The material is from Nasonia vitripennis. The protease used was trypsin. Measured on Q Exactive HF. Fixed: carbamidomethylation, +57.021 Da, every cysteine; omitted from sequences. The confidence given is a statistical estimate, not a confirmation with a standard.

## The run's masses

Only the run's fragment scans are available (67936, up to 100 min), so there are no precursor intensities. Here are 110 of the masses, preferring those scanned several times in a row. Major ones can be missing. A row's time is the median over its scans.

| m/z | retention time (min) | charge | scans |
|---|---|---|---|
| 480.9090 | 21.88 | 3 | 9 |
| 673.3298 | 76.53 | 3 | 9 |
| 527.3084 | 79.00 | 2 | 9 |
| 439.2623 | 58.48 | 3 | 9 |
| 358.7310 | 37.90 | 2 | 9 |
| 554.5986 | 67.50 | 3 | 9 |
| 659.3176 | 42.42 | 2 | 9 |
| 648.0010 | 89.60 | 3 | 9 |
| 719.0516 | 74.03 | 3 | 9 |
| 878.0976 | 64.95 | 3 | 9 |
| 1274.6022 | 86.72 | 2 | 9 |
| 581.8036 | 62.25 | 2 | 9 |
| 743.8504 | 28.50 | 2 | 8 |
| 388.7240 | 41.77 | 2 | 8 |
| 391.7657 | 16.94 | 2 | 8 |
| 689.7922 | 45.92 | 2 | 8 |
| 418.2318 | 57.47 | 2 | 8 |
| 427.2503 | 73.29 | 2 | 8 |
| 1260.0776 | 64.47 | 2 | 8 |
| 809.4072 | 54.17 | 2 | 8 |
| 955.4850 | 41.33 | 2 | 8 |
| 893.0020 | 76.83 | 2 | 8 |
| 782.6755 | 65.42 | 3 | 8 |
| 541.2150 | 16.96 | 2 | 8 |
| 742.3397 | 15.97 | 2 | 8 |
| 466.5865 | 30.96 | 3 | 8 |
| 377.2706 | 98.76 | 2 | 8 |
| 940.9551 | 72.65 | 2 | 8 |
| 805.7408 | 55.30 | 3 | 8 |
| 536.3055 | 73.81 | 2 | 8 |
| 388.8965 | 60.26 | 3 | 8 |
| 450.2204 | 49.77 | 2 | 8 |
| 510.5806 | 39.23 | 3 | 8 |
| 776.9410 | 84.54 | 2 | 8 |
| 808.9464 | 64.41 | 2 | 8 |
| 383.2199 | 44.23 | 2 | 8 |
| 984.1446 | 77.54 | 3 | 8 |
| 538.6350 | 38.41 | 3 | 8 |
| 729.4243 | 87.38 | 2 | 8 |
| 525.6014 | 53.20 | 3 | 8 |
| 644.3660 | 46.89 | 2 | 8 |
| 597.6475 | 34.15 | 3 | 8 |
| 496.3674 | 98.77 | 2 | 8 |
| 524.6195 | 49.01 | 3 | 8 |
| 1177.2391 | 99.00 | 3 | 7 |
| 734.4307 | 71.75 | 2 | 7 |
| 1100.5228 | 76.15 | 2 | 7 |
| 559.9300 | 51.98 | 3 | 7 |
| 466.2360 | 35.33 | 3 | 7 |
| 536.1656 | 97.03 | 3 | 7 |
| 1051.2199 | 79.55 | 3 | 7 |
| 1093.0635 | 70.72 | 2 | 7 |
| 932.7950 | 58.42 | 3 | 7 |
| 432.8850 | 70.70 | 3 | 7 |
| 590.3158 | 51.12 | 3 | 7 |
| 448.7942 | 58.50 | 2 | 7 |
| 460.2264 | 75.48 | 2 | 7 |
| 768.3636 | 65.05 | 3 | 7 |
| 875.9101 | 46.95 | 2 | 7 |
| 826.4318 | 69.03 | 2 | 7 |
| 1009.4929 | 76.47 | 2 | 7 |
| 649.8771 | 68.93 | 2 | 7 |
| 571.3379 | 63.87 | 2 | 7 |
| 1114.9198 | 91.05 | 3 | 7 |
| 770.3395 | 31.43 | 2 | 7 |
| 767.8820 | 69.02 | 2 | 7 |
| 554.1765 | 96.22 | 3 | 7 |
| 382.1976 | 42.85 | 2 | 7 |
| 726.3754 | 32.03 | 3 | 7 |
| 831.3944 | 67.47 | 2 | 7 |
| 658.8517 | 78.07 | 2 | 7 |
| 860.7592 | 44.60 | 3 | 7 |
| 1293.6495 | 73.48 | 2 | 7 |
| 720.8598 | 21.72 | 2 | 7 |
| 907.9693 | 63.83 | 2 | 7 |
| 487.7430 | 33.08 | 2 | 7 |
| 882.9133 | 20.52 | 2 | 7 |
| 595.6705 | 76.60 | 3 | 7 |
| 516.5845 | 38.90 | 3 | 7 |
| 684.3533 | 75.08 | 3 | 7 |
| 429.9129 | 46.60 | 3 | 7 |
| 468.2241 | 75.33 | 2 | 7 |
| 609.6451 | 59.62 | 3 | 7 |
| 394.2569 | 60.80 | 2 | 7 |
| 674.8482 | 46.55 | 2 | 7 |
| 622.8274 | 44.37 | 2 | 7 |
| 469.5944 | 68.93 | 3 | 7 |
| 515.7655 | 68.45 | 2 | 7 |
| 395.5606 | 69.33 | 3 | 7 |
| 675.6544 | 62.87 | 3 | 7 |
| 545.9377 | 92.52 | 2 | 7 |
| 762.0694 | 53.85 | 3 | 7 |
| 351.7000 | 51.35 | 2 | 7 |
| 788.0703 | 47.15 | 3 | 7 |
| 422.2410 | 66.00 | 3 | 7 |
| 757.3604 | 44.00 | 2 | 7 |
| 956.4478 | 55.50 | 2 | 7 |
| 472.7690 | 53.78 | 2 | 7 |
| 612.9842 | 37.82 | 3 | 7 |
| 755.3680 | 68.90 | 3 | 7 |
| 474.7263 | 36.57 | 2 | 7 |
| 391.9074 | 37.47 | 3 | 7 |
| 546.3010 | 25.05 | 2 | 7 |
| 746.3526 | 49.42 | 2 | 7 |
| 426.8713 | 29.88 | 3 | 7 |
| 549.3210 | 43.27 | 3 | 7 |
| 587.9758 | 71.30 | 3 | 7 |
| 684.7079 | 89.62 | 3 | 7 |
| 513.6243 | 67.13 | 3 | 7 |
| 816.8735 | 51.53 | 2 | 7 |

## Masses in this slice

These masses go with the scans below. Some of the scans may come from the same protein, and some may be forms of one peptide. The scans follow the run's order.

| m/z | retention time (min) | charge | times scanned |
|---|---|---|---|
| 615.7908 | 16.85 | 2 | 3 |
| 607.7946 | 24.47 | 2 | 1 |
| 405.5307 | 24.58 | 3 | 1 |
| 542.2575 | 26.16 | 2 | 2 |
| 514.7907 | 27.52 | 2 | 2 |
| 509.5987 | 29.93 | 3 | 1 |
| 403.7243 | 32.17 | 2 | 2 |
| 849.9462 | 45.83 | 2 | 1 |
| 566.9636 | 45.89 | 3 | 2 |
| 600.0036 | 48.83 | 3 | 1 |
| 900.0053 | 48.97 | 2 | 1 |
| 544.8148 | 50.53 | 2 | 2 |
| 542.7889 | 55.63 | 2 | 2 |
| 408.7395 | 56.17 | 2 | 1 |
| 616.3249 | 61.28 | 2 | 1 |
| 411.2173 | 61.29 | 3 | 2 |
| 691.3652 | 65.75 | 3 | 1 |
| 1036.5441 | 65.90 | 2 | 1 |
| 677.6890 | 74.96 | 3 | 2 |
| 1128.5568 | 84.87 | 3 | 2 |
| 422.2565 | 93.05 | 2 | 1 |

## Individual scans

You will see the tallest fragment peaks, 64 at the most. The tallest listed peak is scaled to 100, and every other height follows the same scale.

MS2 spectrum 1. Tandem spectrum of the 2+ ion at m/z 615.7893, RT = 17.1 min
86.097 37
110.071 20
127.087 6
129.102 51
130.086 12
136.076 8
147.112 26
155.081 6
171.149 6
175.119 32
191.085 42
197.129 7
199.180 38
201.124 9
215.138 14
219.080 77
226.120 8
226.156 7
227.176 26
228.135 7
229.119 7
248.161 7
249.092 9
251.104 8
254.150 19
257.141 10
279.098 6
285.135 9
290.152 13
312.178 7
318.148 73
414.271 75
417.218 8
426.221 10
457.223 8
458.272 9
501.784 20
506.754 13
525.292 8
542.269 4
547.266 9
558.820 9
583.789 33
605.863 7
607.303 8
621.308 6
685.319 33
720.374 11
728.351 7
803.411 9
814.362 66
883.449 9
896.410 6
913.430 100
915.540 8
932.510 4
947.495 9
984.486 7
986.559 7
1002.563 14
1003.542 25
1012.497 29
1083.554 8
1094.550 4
Best candidate: M[+15.9949]AVVECVNHR [99%]
Fragment matches: {"913.430": "y7+", "219.080": "b2+", "318.148": "b3+", "814.362": "y6+", "191.085": "a2+", "685.319": "y5+", "583.789": "precursor-CH4SO++", "175.119": "y1+", "1012.497": "y8+", "110.071": "imm H", "254.150": "b3-CH4SO+", "290.152": "a3+", "506.754": "y8++", "426.221": "y3+", "201.124": "VE-CO internal", "457.223": "y7++", "525.292": "y4+", "417.218": "b4+", "312.178": "y2+", "229.119": "VE internal", "896.410": "y7-NH3+", "155.081": "b2-CH4SO+", "542.269": "y9++"}

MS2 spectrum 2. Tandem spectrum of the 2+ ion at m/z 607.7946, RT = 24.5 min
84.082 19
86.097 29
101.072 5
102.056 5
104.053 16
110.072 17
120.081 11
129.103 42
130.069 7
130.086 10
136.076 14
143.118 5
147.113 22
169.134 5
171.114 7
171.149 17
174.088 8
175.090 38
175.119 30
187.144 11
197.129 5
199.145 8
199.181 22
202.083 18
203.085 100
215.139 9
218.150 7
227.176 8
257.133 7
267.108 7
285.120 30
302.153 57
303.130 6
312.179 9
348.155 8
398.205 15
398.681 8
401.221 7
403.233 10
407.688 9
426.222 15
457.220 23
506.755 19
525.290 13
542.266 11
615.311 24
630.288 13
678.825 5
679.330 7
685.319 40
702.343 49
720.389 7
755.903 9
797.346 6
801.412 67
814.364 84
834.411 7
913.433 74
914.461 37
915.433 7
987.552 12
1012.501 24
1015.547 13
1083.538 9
Against scan 1, this peptide measures about 15.99 Da lighter. Shared peaks include scan 1's y3+, y4+, y5+, y6+, y7+, y7++, y8+ and y8++. Moved by the same mass: scan 1's b2+ to 203.085, b3+ to 302.153, b4+ to 401.221.
Best candidate: MAVVECVNHR [99%]
Fragment matches: {"203.085": "b2+", "814.364": "y6+", "913.433": "y7+", "302.153": "b3+", "685.319": "y5+", "175.090": "a2+", "175.119": "y1+", "1012.501": "y8+", "457.220": "y7++", "506.755": "y8++", "110.072": "imm H", "171.149": "VV-CO internal", "104.053": "imm M", "426.222": "y3+", "525.290": "y4+", "1083.538": "y9+", "407.688": "y6++", "312.179": "y2+", "199.145": "VV internal", "398.681": "y6-H2O++", "401.221": "b4+", "171.114": "AV internal", "143.118": "AV-CO internal", "102.056": "imm E"}

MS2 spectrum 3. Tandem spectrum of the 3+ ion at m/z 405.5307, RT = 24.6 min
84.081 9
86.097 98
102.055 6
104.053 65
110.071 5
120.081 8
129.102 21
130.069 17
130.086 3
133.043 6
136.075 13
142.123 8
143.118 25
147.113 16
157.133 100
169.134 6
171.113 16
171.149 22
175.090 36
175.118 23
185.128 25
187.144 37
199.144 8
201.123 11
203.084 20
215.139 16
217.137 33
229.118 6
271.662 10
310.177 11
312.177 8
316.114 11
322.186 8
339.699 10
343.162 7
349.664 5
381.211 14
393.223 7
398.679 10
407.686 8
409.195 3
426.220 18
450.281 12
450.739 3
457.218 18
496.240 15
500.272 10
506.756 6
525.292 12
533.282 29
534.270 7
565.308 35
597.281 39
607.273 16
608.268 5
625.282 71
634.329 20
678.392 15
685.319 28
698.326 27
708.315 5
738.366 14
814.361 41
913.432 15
The same neutral mass as scan 2, at another charge and at about the same time. Shared peaks include that scan's y3+, y4+, y5+, y6+, y6++, y7+, y7++ and y8++.
Best candidate: MAVVECVNHR [99%]
Fragment matches: {"104.053": "imm M", "814.361": "y6+", "175.090": "a2+", "685.319": "y5+", "175.118": "y1+", "203.084": "b2+", "457.218": "y7++", "426.220": "y3+", "913.432": "y7+", "525.292": "y4+", "398.679": "y6-H2O++", "407.686": "y6++", "312.177": "y2+", "343.162": "y5++", "506.756": "y8++", "133.043": "imm C(cam)", "102.055": "imm E", "110.071": "imm H", "409.195": "y3-NH3+"}

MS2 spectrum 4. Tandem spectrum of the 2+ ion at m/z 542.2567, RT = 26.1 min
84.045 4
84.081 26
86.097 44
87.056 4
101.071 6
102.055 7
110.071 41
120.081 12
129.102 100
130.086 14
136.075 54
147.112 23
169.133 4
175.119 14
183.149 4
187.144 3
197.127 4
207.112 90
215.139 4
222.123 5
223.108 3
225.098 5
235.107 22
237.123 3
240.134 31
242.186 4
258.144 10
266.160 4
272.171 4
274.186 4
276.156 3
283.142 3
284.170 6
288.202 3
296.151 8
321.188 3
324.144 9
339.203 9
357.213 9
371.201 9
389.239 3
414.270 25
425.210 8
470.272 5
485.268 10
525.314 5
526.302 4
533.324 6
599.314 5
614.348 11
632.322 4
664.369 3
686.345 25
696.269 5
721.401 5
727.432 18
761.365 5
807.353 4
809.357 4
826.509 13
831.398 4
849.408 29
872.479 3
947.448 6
Best candidate: SFYSEVSHK [99%]
Fragment matches: {"129.102": "y1-H2O+", "207.112": "a2+", "136.075": "imm Y", "110.071": "imm H", "849.408": "y7+", "84.081": "imm K-NH3", "686.345": "y6+", "147.112": "y1+", "235.107": "b2+", "130.086": "y1-NH3+", "120.081": "imm F", "371.201": "y3+", "425.210": "y7++", "102.055": "imm E", "284.170": "y2+", "470.272": "y4+", "599.314": "y5+", "225.098": "SH internal", "84.045": "imm E-H2O", "266.160": "y2-H2O+", "831.398": "y7-H2O+"}

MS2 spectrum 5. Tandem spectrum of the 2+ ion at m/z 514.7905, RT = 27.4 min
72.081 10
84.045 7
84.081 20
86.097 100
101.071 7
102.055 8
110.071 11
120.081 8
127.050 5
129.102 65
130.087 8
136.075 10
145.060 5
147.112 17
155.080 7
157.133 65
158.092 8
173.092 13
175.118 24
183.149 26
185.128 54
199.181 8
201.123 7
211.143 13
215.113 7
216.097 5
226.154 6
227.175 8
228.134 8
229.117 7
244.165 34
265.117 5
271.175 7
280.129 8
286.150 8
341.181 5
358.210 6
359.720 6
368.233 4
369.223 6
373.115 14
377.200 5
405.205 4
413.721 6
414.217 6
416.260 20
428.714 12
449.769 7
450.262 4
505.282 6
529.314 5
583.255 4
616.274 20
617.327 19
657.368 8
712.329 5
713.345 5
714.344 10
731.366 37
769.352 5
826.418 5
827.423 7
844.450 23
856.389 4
Best candidate: ALLNTSANPK [99%]
Fragment matches: {"86.097": "imm L/I", "157.133": "a2+", "129.102": "y1-H2O+", "185.128": "b2+", "731.366": "y7+", "244.165": "y2+", "844.450": "y8+", "84.081": "imm K-NH3", "617.327": "y6+", "147.112": "y1+", "714.344": "y7-NH3+", "199.181": "LL-CO internal", "130.087": "y1-NH3+", "227.175": "LL internal", "228.134": "LN internal", "827.423": "y8-NH3+", "358.210": "y3+", "414.217": "y8-NH3++", "413.721": "y8-H2O++", "226.154": "y2-H2O+", "216.097": "NT internal", "341.181": "y3-NH3+"}

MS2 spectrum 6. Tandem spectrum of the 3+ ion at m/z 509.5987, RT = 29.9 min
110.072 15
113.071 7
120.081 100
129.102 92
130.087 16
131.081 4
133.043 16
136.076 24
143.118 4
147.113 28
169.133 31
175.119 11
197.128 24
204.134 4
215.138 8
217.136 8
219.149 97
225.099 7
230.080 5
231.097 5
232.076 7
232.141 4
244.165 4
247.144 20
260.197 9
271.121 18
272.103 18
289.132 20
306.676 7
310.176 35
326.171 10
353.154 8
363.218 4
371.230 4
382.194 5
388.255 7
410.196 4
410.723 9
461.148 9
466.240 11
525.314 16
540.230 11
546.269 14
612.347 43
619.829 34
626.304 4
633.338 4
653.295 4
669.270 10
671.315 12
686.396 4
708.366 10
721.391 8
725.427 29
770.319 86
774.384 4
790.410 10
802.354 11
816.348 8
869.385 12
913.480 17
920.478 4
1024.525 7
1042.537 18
Best candidate: CKPVEGMLSHQLK [99%]
Fragment matches: {"129.102": "y1-H2O+", "612.347": "y5+", "619.829": "y11++", "725.427": "y6+", "147.113": "y1+", "289.132": "b2+", "1042.537": "y9+", "272.103": "b2-NH3+", "271.121": "b2-H2O+", "913.480": "y8+", "133.043": "a1+", "525.314": "y4+", "130.087": "y1-NH3+", "110.072": "imm H", "671.315": "b6+", "466.240": "LSHQ internal", "802.354": "b7+", "326.171": "PVE internal", "260.197": "y2+", "353.154": "SHQ internal", "388.255": "y3+", "1024.525": "y9-H2O+", "306.676": "y5++", "363.218": "y6++", "371.230": "y3-NH3+"}

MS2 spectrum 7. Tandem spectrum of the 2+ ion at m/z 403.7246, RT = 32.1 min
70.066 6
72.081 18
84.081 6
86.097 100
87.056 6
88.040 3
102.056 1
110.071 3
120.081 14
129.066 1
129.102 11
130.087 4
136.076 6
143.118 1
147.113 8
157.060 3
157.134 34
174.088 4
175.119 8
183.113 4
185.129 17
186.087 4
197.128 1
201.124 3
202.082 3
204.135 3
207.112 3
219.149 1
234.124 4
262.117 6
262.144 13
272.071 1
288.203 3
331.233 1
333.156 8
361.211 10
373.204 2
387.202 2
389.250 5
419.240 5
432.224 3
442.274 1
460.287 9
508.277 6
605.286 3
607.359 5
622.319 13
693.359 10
Best candidate: LANFVDK [99%]
Fragment matches: {"86.097": "imm L/I", "157.134": "a2+", "72.081": "imm V", "185.129": "b2+", "120.081": "imm F", "622.319": "y5+", "129.102": "y1-H2O+", "361.211": "y3+", "693.359": "y6+", "147.113": "y1+", "333.156": "ANF internal", "262.117": "NF internal", "508.277": "y4+", "87.056": "imm N", "84.081": "imm K-NH3", "234.124": "NF-CO internal", "130.087": "y1-NH3+", "186.087": "AN internal", "88.040": "imm D", "432.224": "ANFV internal"}

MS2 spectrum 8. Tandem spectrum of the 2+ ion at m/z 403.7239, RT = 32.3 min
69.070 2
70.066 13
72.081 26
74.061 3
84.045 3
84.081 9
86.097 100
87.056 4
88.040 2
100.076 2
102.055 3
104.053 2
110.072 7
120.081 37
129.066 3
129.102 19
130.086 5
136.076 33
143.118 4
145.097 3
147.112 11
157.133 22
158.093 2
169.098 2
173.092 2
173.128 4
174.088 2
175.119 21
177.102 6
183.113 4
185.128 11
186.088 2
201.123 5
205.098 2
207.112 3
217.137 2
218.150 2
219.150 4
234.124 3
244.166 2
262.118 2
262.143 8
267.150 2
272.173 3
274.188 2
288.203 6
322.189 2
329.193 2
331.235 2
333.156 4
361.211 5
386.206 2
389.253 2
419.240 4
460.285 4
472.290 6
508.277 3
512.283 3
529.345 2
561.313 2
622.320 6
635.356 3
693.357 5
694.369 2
Same precursor as scan 7 and at about the same time. Recurring here: scan 7's b2+, y1+, y3+, y4+, y5+ and y6+.
Best candidate: LANFVDK [99%]
Fragment matches: {"86.097": "imm L/I", "120.081": "imm F", "72.081": "imm V", "157.133": "a2+", "129.102": "y1-H2O+", "147.112": "y1+", "185.128": "b2+", "84.081": "imm K-NH3", "262.143": "y2+", "622.320": "y5+", "361.211": "y3+", "130.086": "y1-NH3+", "693.357": "y6+", "333.156": "ANF internal", "87.056": "imm N", "508.277": "y4+", "234.124": "NF-CO internal", "262.118": "NF internal", "88.040": "imm D", "186.088": "AN internal", "158.093": "AN-CO internal"}

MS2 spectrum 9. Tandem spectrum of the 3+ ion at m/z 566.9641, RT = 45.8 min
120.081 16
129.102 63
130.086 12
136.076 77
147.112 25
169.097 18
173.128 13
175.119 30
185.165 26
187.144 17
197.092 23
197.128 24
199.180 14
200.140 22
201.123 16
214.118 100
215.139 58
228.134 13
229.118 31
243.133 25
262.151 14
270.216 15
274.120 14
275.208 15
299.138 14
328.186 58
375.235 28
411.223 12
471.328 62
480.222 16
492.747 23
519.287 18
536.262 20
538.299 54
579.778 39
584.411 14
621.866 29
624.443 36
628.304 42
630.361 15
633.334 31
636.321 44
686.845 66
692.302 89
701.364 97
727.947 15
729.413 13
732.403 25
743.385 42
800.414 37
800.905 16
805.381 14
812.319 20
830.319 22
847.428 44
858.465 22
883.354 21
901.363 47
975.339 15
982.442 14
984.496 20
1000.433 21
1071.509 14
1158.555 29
Best candidate: VNITLSSHDVNGLSSR [99%]
Fragment matches: {"214.118": "b2+", "686.845": "y13++", "636.321": "y12++", "847.428": "y8+", "743.385": "y14++", "579.778": "y11++", "800.414": "y15++", "633.334": "y6+", "175.119": "y1+", "1158.555": "y11+", "732.403": "y7+", "492.747": "y9++", "197.092": "b2-NH3+", "536.262": "y10++", "984.496": "y9+", "519.287": "y5+", "262.151": "y2+", "1071.509": "y10+", "411.223": "b4-NH3+"}
Looks chimeric with: ENGREEDAVYYLSR, charge 3, m/z 567.60; its peaks: y3+ 375.235, y4+ 538.299, y5+ 701.364, b8+ 901.363, b9+ 1000.433

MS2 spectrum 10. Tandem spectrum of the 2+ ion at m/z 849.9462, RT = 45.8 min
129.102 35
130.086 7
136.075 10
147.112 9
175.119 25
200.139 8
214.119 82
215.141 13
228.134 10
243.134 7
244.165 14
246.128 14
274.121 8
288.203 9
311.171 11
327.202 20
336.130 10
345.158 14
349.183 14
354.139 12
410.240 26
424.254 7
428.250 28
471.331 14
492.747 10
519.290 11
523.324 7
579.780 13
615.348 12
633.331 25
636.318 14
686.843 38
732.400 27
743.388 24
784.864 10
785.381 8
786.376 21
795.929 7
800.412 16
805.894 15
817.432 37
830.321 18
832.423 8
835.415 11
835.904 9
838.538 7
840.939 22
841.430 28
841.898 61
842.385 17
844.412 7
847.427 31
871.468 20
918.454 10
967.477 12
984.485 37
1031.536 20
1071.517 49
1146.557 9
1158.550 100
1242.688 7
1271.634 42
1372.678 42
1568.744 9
Same neutral mass as scan 9, at another charge and at about the same time. Shared peaks include scan 9's y9++, y10+, y11+, y11++, y12++, y13++, y14++ and y15++.
Best candidate: VNITLSSHDVNGLSSR [99%]
Fragment matches: {"1158.550": "y11+", "214.119": "b2+", "1071.517": "y10+", "1271.634": "y12+", "1372.678": "y13+", "686.843": "y13++", "984.485": "y9+", "847.427": "y8+", "428.250": "b4+", "841.430": "precursor-NH3++", "732.400": "y7+", "410.240": "b4-H2O+", "175.119": "y1+", "633.331": "y6+", "743.388": "y14++", "840.939": "precursor-H2O++", "327.202": "b3+", "800.412": "y15++", "349.183": "y3+", "636.318": "y12++", "579.780": "y11++", "215.141": "IT internal", "967.477": "b9+", "519.290": "y5+", "228.134": "NI internal", "492.747": "y9++", "200.139": "NI-CO internal", "523.324": "b5-H2O+"}

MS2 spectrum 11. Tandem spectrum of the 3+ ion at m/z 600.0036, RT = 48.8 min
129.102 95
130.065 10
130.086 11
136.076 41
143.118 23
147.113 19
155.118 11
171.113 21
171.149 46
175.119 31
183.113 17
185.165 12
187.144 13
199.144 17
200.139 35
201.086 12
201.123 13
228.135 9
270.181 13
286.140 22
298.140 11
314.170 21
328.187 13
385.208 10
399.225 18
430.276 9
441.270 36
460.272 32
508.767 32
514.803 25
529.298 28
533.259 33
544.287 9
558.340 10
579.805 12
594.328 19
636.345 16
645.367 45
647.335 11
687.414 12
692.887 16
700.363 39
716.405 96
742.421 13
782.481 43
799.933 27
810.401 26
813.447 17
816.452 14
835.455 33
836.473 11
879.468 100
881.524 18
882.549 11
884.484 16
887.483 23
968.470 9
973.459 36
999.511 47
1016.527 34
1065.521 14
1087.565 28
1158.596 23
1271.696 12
Best candidate: KADVILAAHYASQAALR [99%]
Fragment matches: {"879.468": "y8+", "716.405": "y7+", "999.511": "y9-NH3+", "645.367": "y6+", "782.481": "b8+", "136.076": "imm Y", "441.270": "DVIL internal", "200.139": "b2+", "1016.527": "y9+", "835.455": "y16++", "460.272": "b9++", "508.767": "y9++", "175.119": "y1+", "1087.565": "y10+", "799.933": "y15++", "1158.596": "y11+", "286.140": "ADV internal", "594.328": "precursor-NH3+++", "399.225": "ADVI internal", "183.113": "b2-NH3+", "636.345": "y12++", "692.887": "y13++", "742.421": "y14++", "328.187": "DVI internal", "1271.696": "y12+", "579.805": "y11++", "298.140": "b3-NH3+", "558.340": "y5+", "544.287": "y10++", "430.276": "y4+"}

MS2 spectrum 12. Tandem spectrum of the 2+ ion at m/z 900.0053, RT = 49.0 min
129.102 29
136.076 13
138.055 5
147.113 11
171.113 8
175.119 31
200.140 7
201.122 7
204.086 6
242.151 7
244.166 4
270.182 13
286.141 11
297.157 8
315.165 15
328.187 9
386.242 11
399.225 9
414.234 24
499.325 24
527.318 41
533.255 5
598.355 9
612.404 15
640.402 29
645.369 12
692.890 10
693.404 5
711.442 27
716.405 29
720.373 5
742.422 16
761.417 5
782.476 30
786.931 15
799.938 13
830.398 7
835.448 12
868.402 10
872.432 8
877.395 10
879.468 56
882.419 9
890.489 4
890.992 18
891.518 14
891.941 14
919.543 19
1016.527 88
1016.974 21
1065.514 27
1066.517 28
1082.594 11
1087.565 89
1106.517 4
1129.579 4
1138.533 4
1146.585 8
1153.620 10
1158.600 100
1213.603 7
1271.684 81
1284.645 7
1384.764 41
Best candidate: KADVILAAHYASQAALR isolated at M+1 [99%]
Fragment matches: {"1158.600": "y11+", "1087.565": "y10+", "1016.527": "y9+", "1271.684": "y12+", "879.468": "y8+", "1384.764": "y13+", "527.318": "b5+", "175.119": "y1+", "782.476": "b8+", "640.402": "b6+", "716.405": "y7+", "711.442": "b7+", "414.234": "b4+", "499.325": "a5+", "919.543": "b9+", "890.992": "precursor-NH3++", "742.422": "y14++", "612.404": "a6+", "315.165": "b3+", "136.076": "imm Y", "799.938": "y15++", "645.369": "y6+", "835.448": "y16++", "1082.594": "b10+", "386.242": "a4+", "286.141": "ADV internal", "692.890": "y13++", "1153.620": "b11+", "399.225": "ADVI internal", "328.187": "DVI internal", "297.157": "b3-H2O+", "200.140": "b2+", "890.489": "precursor-H2O++"}

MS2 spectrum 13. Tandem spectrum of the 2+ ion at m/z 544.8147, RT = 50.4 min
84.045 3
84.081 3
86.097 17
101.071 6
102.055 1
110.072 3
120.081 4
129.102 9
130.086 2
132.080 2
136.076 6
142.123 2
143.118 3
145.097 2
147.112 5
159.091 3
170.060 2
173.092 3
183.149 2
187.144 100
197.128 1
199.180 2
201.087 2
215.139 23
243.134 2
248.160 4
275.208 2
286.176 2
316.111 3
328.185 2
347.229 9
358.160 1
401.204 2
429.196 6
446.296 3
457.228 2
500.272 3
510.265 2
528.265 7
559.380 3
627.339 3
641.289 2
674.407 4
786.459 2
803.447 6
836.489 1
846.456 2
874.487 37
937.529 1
Best candidate: TIAEDLVVTK [99%]
Fragment matches: {"187.144": "a2+", "874.487": "y8+", "215.139": "b2+", "86.097": "imm L/I", "347.229": "y3+", "129.102": "y1-H2O+", "803.447": "y7+", "429.196": "IAED internal", "147.112": "y1+", "674.407": "y6+", "248.160": "y2+", "559.380": "y5+", "84.045": "imm E-H2O", "316.111": "AED internal", "84.081": "imm K-NH3", "446.296": "y4+", "173.092": "AE-CO internal", "328.185": "DLV internal", "286.176": "b3+", "201.087": "AE internal", "130.086": "y1-NH3+", "457.228": "EDLV internal", "358.160": "EDL internal", "102.055": "imm E", "197.128": "b2-H2O+"}

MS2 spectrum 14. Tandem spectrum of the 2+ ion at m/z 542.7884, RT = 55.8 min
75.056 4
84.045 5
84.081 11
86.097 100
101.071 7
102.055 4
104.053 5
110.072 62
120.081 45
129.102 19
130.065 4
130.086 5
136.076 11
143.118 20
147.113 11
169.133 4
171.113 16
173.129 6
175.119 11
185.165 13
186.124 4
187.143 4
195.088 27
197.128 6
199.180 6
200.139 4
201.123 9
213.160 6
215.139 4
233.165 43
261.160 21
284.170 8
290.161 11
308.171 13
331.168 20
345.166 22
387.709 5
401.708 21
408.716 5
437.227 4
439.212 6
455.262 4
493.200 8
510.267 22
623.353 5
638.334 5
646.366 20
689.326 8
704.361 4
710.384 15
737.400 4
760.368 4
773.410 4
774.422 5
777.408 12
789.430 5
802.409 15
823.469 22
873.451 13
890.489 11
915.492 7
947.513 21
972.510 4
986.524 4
Best candidate: HGLMPFNLR [99%]
Fragment matches: {"86.097": "imm L/I", "110.072": "imm H", "120.081": "imm F", "195.088": "b2+", "947.513": "y8+", "143.118": "GL-CO internal", "646.366": "y5+", "171.113": "GL internal", "308.171": "b3+", "777.408": "y6+", "175.119": "y1+", "290.161": "b3-H2O+", "890.489": "y7+", "439.212": "b4+", "104.053": "imm M"}
Looks chimeric with: FLLSLPEHK, charge 2, m/z 542.31; its peaks: y1+ 147.113, b2+ 261.160, y2+ 284.170, y4+ 510.267, y5+ 623.353, y6+ 710.384, y7+ 823.469

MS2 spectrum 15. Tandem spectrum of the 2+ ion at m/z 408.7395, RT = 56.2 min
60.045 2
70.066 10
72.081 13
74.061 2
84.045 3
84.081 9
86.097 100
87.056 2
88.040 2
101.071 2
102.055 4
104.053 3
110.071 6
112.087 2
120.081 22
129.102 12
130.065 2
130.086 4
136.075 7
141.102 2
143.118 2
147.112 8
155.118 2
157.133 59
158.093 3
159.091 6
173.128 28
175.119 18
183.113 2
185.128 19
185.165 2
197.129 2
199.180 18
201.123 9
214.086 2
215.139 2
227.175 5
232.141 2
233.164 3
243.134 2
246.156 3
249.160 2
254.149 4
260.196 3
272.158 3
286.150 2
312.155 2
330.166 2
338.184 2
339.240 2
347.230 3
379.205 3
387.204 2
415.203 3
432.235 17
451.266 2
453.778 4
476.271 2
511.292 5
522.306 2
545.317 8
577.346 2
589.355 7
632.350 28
Best candidate: ALSLWAR [98%]
Fragment matches: {"86.097": "imm L/I", "157.133": "a2+", "632.350": "y5+", "173.128": "LS-CO internal", "185.128": "b2+", "175.119": "y1+", "432.235": "y3+", "201.123": "LS internal", "545.317": "y4+", "159.091": "imm W", "254.149": "b3-H2O+", "246.156": "y2+", "272.158": "b3+", "158.093": "y1-NH3+", "112.087": "imm R-NH3", "183.113": "LS-H2O internal", "60.045": "imm S", "387.204": "SLW internal"}

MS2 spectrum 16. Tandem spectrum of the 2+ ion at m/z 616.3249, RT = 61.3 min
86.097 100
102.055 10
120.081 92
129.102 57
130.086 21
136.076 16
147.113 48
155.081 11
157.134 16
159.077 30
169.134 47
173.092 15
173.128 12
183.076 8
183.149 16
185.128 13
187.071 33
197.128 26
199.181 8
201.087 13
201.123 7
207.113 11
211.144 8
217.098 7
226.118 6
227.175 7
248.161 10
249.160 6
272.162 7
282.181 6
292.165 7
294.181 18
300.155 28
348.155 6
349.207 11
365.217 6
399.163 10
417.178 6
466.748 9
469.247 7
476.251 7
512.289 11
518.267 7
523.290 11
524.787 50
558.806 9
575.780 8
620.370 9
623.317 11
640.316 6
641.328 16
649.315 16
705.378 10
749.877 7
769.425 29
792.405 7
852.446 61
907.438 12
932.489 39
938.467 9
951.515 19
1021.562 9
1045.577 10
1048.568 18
Best candidate: DALYKEFAFK [90%]
Fragment matches: {"86.097": "imm L/I", "120.081": "imm F", "129.102": "y1-H2O+", "147.113": "y1+", "932.489": "y7+", "187.071": "b2+", "159.077": "a2+", "769.425": "y6+", "300.155": "b3+", "130.086": "y1-NH3+", "294.181": "y2+", "136.076": "imm Y", "641.328": "y5+", "523.290": "y8++", "512.289": "y4+", "623.317": "y5-H2O+", "102.055": "imm E", "1045.577": "y8+", "466.748": "y7++", "558.806": "y9++", "938.467": "b8+", "476.251": "KEFA internal", "292.165": "YK internal", "272.162": "a3+", "365.217": "y3+", "348.155": "EFA internal"}
Looks chimeric with: IAPVFEQLSTK, charge 2, m/z 616.85; its peaks: b2+ 185.128, y2+ 248.161, b3+ 282.181, y6+ 705.378, y7+ 852.446, y8+ 951.515, y9+ 1048.568

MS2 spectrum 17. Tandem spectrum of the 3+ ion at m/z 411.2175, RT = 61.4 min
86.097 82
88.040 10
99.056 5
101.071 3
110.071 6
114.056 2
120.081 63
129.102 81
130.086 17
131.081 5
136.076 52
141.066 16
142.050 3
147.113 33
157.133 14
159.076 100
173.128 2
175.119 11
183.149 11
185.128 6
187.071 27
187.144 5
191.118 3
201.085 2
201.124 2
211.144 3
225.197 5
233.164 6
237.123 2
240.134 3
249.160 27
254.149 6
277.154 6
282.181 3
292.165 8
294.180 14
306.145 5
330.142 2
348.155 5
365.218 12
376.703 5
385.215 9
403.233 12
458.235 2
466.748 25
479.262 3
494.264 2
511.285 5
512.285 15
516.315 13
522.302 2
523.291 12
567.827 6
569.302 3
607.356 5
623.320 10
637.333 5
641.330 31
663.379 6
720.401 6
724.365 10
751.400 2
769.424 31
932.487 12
Same neutral mass as scan 16, at another charge and at about the same time. Shared peaks include that scan's y2+, y3+, y4+, y5+, y6+, y7+, y7++ and y8++.
Best candidate: DALYKEFAFK [99%]
Fragment matches: {"159.076": "a2+", "86.097": "imm L/I", "129.102": "y1-H2O+", "120.081": "imm F", "136.076": "imm Y", "147.113": "y1+", "641.330": "y5+", "769.424": "y6+", "187.071": "b2+", "466.748": "y7++", "130.086": "y1-NH3+", "512.285": "y4+", "294.180": "y2+", "157.133": "AL-CO internal", "523.291": "y8++", "932.487": "y7+", "365.218": "y3+", "623.320": "y5-H2O+", "88.040": "a1+", "385.215": "y6++", "292.165": "YK internal", "185.128": "AL internal", "277.154": "y2-NH3+", "348.155": "EFA internal", "376.703": "y6-NH3++", "458.235": "y7-NH3++", "330.142": "EFA-H2O internal"}

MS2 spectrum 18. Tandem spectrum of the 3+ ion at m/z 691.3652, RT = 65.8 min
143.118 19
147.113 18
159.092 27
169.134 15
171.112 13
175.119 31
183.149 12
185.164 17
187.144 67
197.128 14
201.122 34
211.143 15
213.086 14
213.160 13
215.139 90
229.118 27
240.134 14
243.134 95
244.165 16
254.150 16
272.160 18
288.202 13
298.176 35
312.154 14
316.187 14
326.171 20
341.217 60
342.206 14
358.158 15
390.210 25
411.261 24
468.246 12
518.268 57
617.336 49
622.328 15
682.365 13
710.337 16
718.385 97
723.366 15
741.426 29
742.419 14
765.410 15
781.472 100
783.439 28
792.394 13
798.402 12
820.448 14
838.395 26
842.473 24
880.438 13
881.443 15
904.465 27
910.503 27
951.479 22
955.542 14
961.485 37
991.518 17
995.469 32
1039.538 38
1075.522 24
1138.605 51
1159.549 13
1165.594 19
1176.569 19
Best candidate: EKDISPLLTNGWTVQTNR [99%]
Fragment matches: {"718.385": "y6+", "518.268": "y4+", "617.336": "y5+", "961.485": "y8+", "298.176": "ISP internal", "175.119": "y1+", "904.465": "y7+", "159.092": "imm W", "390.210": "y3+", "1075.522": "y9+", "411.261": "ISPL internal", "1176.569": "y10+", "765.410": "b7-H2O+", "240.134": "b2-H2O+", "1159.549": "y10-NH3+", "468.246": "b4-H2O+"}

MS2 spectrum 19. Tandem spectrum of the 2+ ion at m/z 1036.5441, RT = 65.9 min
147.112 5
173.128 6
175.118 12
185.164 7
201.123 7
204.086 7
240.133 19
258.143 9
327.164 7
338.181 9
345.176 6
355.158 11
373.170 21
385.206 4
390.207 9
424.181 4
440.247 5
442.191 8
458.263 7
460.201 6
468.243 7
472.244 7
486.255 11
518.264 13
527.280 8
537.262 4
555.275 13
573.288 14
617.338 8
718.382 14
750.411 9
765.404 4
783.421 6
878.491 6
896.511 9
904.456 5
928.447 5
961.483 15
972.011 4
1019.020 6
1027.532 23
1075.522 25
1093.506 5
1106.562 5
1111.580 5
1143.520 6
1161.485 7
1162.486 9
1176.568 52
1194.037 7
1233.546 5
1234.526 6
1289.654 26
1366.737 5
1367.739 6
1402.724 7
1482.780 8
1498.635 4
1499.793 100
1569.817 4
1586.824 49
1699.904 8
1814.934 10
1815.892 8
Same neutral mass as scan 18, at another charge and at about the same time. The peaks in common include scan 18's y3+, y4+, y5+, y6+, y7+, y8+, y9+ and y10+.
Best candidate: EKDISPLLTNGWTVQTNR [99%]
Fragment matches: {"1499.793": "y13+", "1176.568": "y10+", "1586.824": "y14+", "1289.654": "y11+", "1075.522": "y9+", "1027.532": "precursor-H2O++", "373.170": "b3+", "240.133": "b2-H2O+", "961.483": "y8+", "573.288": "b5+", "718.382": "y6+", "555.275": "b5-H2O+", "518.264": "y4+", "175.118": "y1+", "355.158": "b3-H2O+", "486.255": "b4+", "1814.934": "y16+", "258.143": "b2+", "390.207": "y3+", "896.511": "b8+", "1699.904": "y15+", "1482.780": "y13-NH3+", "617.338": "y5+", "468.243": "b4-H2O+", "1402.724": "y12+", "201.123": "IS internal", "173.128": "IS-CO internal", "878.491": "b8-H2O+", "345.176": "a3+", "783.421": "b7+", "904.456": "y7+", "1111.580": "b10+", "765.404": "b7-H2O+", "972.011": "y17++"}

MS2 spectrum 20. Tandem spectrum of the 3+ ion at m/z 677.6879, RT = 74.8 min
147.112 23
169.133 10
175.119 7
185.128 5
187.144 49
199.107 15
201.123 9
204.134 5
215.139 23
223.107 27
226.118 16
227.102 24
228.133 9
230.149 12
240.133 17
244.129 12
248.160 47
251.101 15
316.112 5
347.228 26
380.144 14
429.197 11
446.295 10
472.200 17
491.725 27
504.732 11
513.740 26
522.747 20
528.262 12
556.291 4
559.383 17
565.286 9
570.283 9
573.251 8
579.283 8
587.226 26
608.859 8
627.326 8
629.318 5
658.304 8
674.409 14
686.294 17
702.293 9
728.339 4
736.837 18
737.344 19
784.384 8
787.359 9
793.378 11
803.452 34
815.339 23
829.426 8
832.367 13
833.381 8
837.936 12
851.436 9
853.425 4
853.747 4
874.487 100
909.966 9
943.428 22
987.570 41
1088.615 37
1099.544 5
Compared with scan 13, the neutral mass is about 942.43 Da heavier. Shared peaks include that scan's y1+, y2+, y3+, y4+, y5+, y6+, y7+ and y8+.
Best candidate: [+42.0106]-ADKDDVEKTIAEDLVVTK [99%]
Fragment matches: {"874.487": "y8+", "248.160": "y2+", "987.570": "y9+", "1088.615": "y10+", "803.452": "y7+", "587.226": "b5+", "513.740": "b9-H2O++", "347.228": "y3+", "147.112": "y1+", "815.339": "b7+", "215.139": "y4-NH3++", "943.428": "b8+", "522.747": "b9++", "737.344": "b13++ M+1", "736.837": "b13++", "472.200": "b4+", "559.383": "y5+", "686.294": "b6+", "674.409": "y6+", "244.129": "DK internal", "837.936": "y15++", "230.149": "y2-H2O+", "793.378": "b14++", "429.197": "IAED internal", "446.295": "y4+", "570.283": "b10-H2O++", "201.123": "VT internal", "829.426": "y15-NH3++", "784.384": "b14-H2O++", "579.283": "b10++", "658.304": "a6+", "608.859": "y11++", "185.128": "IA internal", "316.112": "AED internal", "728.339": "b13-NH3++"}

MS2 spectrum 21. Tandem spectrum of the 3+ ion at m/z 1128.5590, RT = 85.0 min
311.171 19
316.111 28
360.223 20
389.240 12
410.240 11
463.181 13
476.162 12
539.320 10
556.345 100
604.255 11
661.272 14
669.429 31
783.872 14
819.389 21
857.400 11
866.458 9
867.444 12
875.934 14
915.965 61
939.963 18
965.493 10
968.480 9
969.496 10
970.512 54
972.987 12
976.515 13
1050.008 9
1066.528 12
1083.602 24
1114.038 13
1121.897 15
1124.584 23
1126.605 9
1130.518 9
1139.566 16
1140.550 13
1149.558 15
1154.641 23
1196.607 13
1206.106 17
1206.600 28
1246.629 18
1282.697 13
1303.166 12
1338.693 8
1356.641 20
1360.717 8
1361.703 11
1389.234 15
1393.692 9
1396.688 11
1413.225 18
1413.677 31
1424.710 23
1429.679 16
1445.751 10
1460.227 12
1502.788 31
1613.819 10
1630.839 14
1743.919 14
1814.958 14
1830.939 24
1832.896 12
Best candidate: none found

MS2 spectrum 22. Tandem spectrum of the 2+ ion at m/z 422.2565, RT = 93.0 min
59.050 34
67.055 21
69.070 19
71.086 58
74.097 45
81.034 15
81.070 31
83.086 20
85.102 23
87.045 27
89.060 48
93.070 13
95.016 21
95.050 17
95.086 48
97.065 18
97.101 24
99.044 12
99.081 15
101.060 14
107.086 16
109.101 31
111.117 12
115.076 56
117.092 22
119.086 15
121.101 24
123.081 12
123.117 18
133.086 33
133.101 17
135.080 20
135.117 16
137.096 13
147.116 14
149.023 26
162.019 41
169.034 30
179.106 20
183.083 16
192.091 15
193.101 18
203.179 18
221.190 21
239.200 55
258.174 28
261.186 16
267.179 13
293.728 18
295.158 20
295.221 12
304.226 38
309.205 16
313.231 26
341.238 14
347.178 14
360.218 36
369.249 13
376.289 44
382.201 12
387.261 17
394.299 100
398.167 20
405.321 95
Best candidate: SPRVISGK [60%]
Fragment matches: nothing assigned

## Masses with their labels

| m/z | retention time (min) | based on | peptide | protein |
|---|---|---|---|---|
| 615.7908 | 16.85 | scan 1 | M[+15.9949]AVVECVNHR | Peptidase M24 domain-containing protein (A0A7M7Q978) |
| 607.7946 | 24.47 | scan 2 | MAVVECVNHR | Peptidase M24 domain-containing protein (A0A7M7Q978) |
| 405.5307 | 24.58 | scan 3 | MAVVECVNHR | Peptidase M24 domain-containing protein (A0A7M7Q978) |
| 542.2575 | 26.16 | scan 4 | SFYSEVSHK | Peptidase M24 domain-containing protein (A0A7M7Q978) |
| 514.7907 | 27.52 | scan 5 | ALLNTSANPK | Peptidase M24 domain-containing protein (A0A7M7Q978) |
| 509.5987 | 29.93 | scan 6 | CKPVEGMLSHQLK | Peptidase M24 domain-containing protein (A0A7M7Q978) |
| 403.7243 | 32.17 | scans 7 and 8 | LANFVDK | 4a-hydroxytetrahydrobiopterin dehydratase (A0A7M7Q4K9) |
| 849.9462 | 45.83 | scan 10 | VNITLSSHDVNGLSSR | 4a-hydroxytetrahydrobiopterin dehydratase (A0A7M7Q4K9) |
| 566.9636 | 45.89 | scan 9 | VNITLSSHDVNGLSSR | 4a-hydroxytetrahydrobiopterin dehydratase (A0A7M7Q4K9) |
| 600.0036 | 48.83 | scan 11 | KADVILAAHYASQAALR | Peptidase M24 domain-containing protein (A0A7M7Q978) |
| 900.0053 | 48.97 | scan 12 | KADVILAAHYASQAALR isolated at M+1 | Peptidase M24 domain-containing protein (A0A7M7Q978) |
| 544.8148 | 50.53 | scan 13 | TIAEDLVVTK | Peptidase M24 domain-containing protein (A0A7M7Q978) |
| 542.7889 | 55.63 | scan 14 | HGLMPFNLR | Peptidase M24 domain-containing protein (A0A7M7Q978) |
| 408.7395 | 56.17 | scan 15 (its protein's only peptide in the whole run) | ALSLWAR | Protein sel-1 homolog 1 (A0A7M7IMZ1) (rests on one peptide) |
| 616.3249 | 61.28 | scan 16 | DALYKEFAFK | 4a-hydroxytetrahydrobiopterin dehydratase (A0A7M7Q4K9) |
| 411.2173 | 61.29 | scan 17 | DALYKEFAFK | 4a-hydroxytetrahydrobiopterin dehydratase (A0A7M7Q4K9) |
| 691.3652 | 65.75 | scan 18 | EKDISPLLTNGWTVQTNR | 4a-hydroxytetrahydrobiopterin dehydratase (A0A7M7Q4K9) |
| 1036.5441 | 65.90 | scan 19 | EKDISPLLTNGWTVQTNR | 4a-hydroxytetrahydrobiopterin dehydratase (A0A7M7Q4K9) |
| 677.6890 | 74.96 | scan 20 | [+42.0106]-ADKDDVEKTIAEDLVVTK | Peptidase M24 domain-containing protein (A0A7M7Q978) |
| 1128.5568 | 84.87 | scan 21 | no label | - |
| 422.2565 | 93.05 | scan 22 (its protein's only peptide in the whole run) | SPRVISGK (uncertain) | E3 ubiquitin-protein ligase RNF10 (A0A7M7T6Y4), if the peptide is right (rests on one peptide) |

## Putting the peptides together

- Scans 1, 2, 3, 4, 5, 6, 11, 12, 13, 14 and 20: 8 peptides of Peptidase M24 domain-containing protein (A0A7M7Q978). These scans cover residues 2-19, 138-154, 178-190, 262-279, 289-298 and 354-363 of its 384 residues.
- Scans 7, 8, 9, 10, 16, 17, 18 and 19: 4 peptides of 4a-hydroxytetrahydrobiopterin dehydratase (A0A7M7Q4K9). These scans cover residues 378-405, 437-452 and 456-462 of its 469 residues.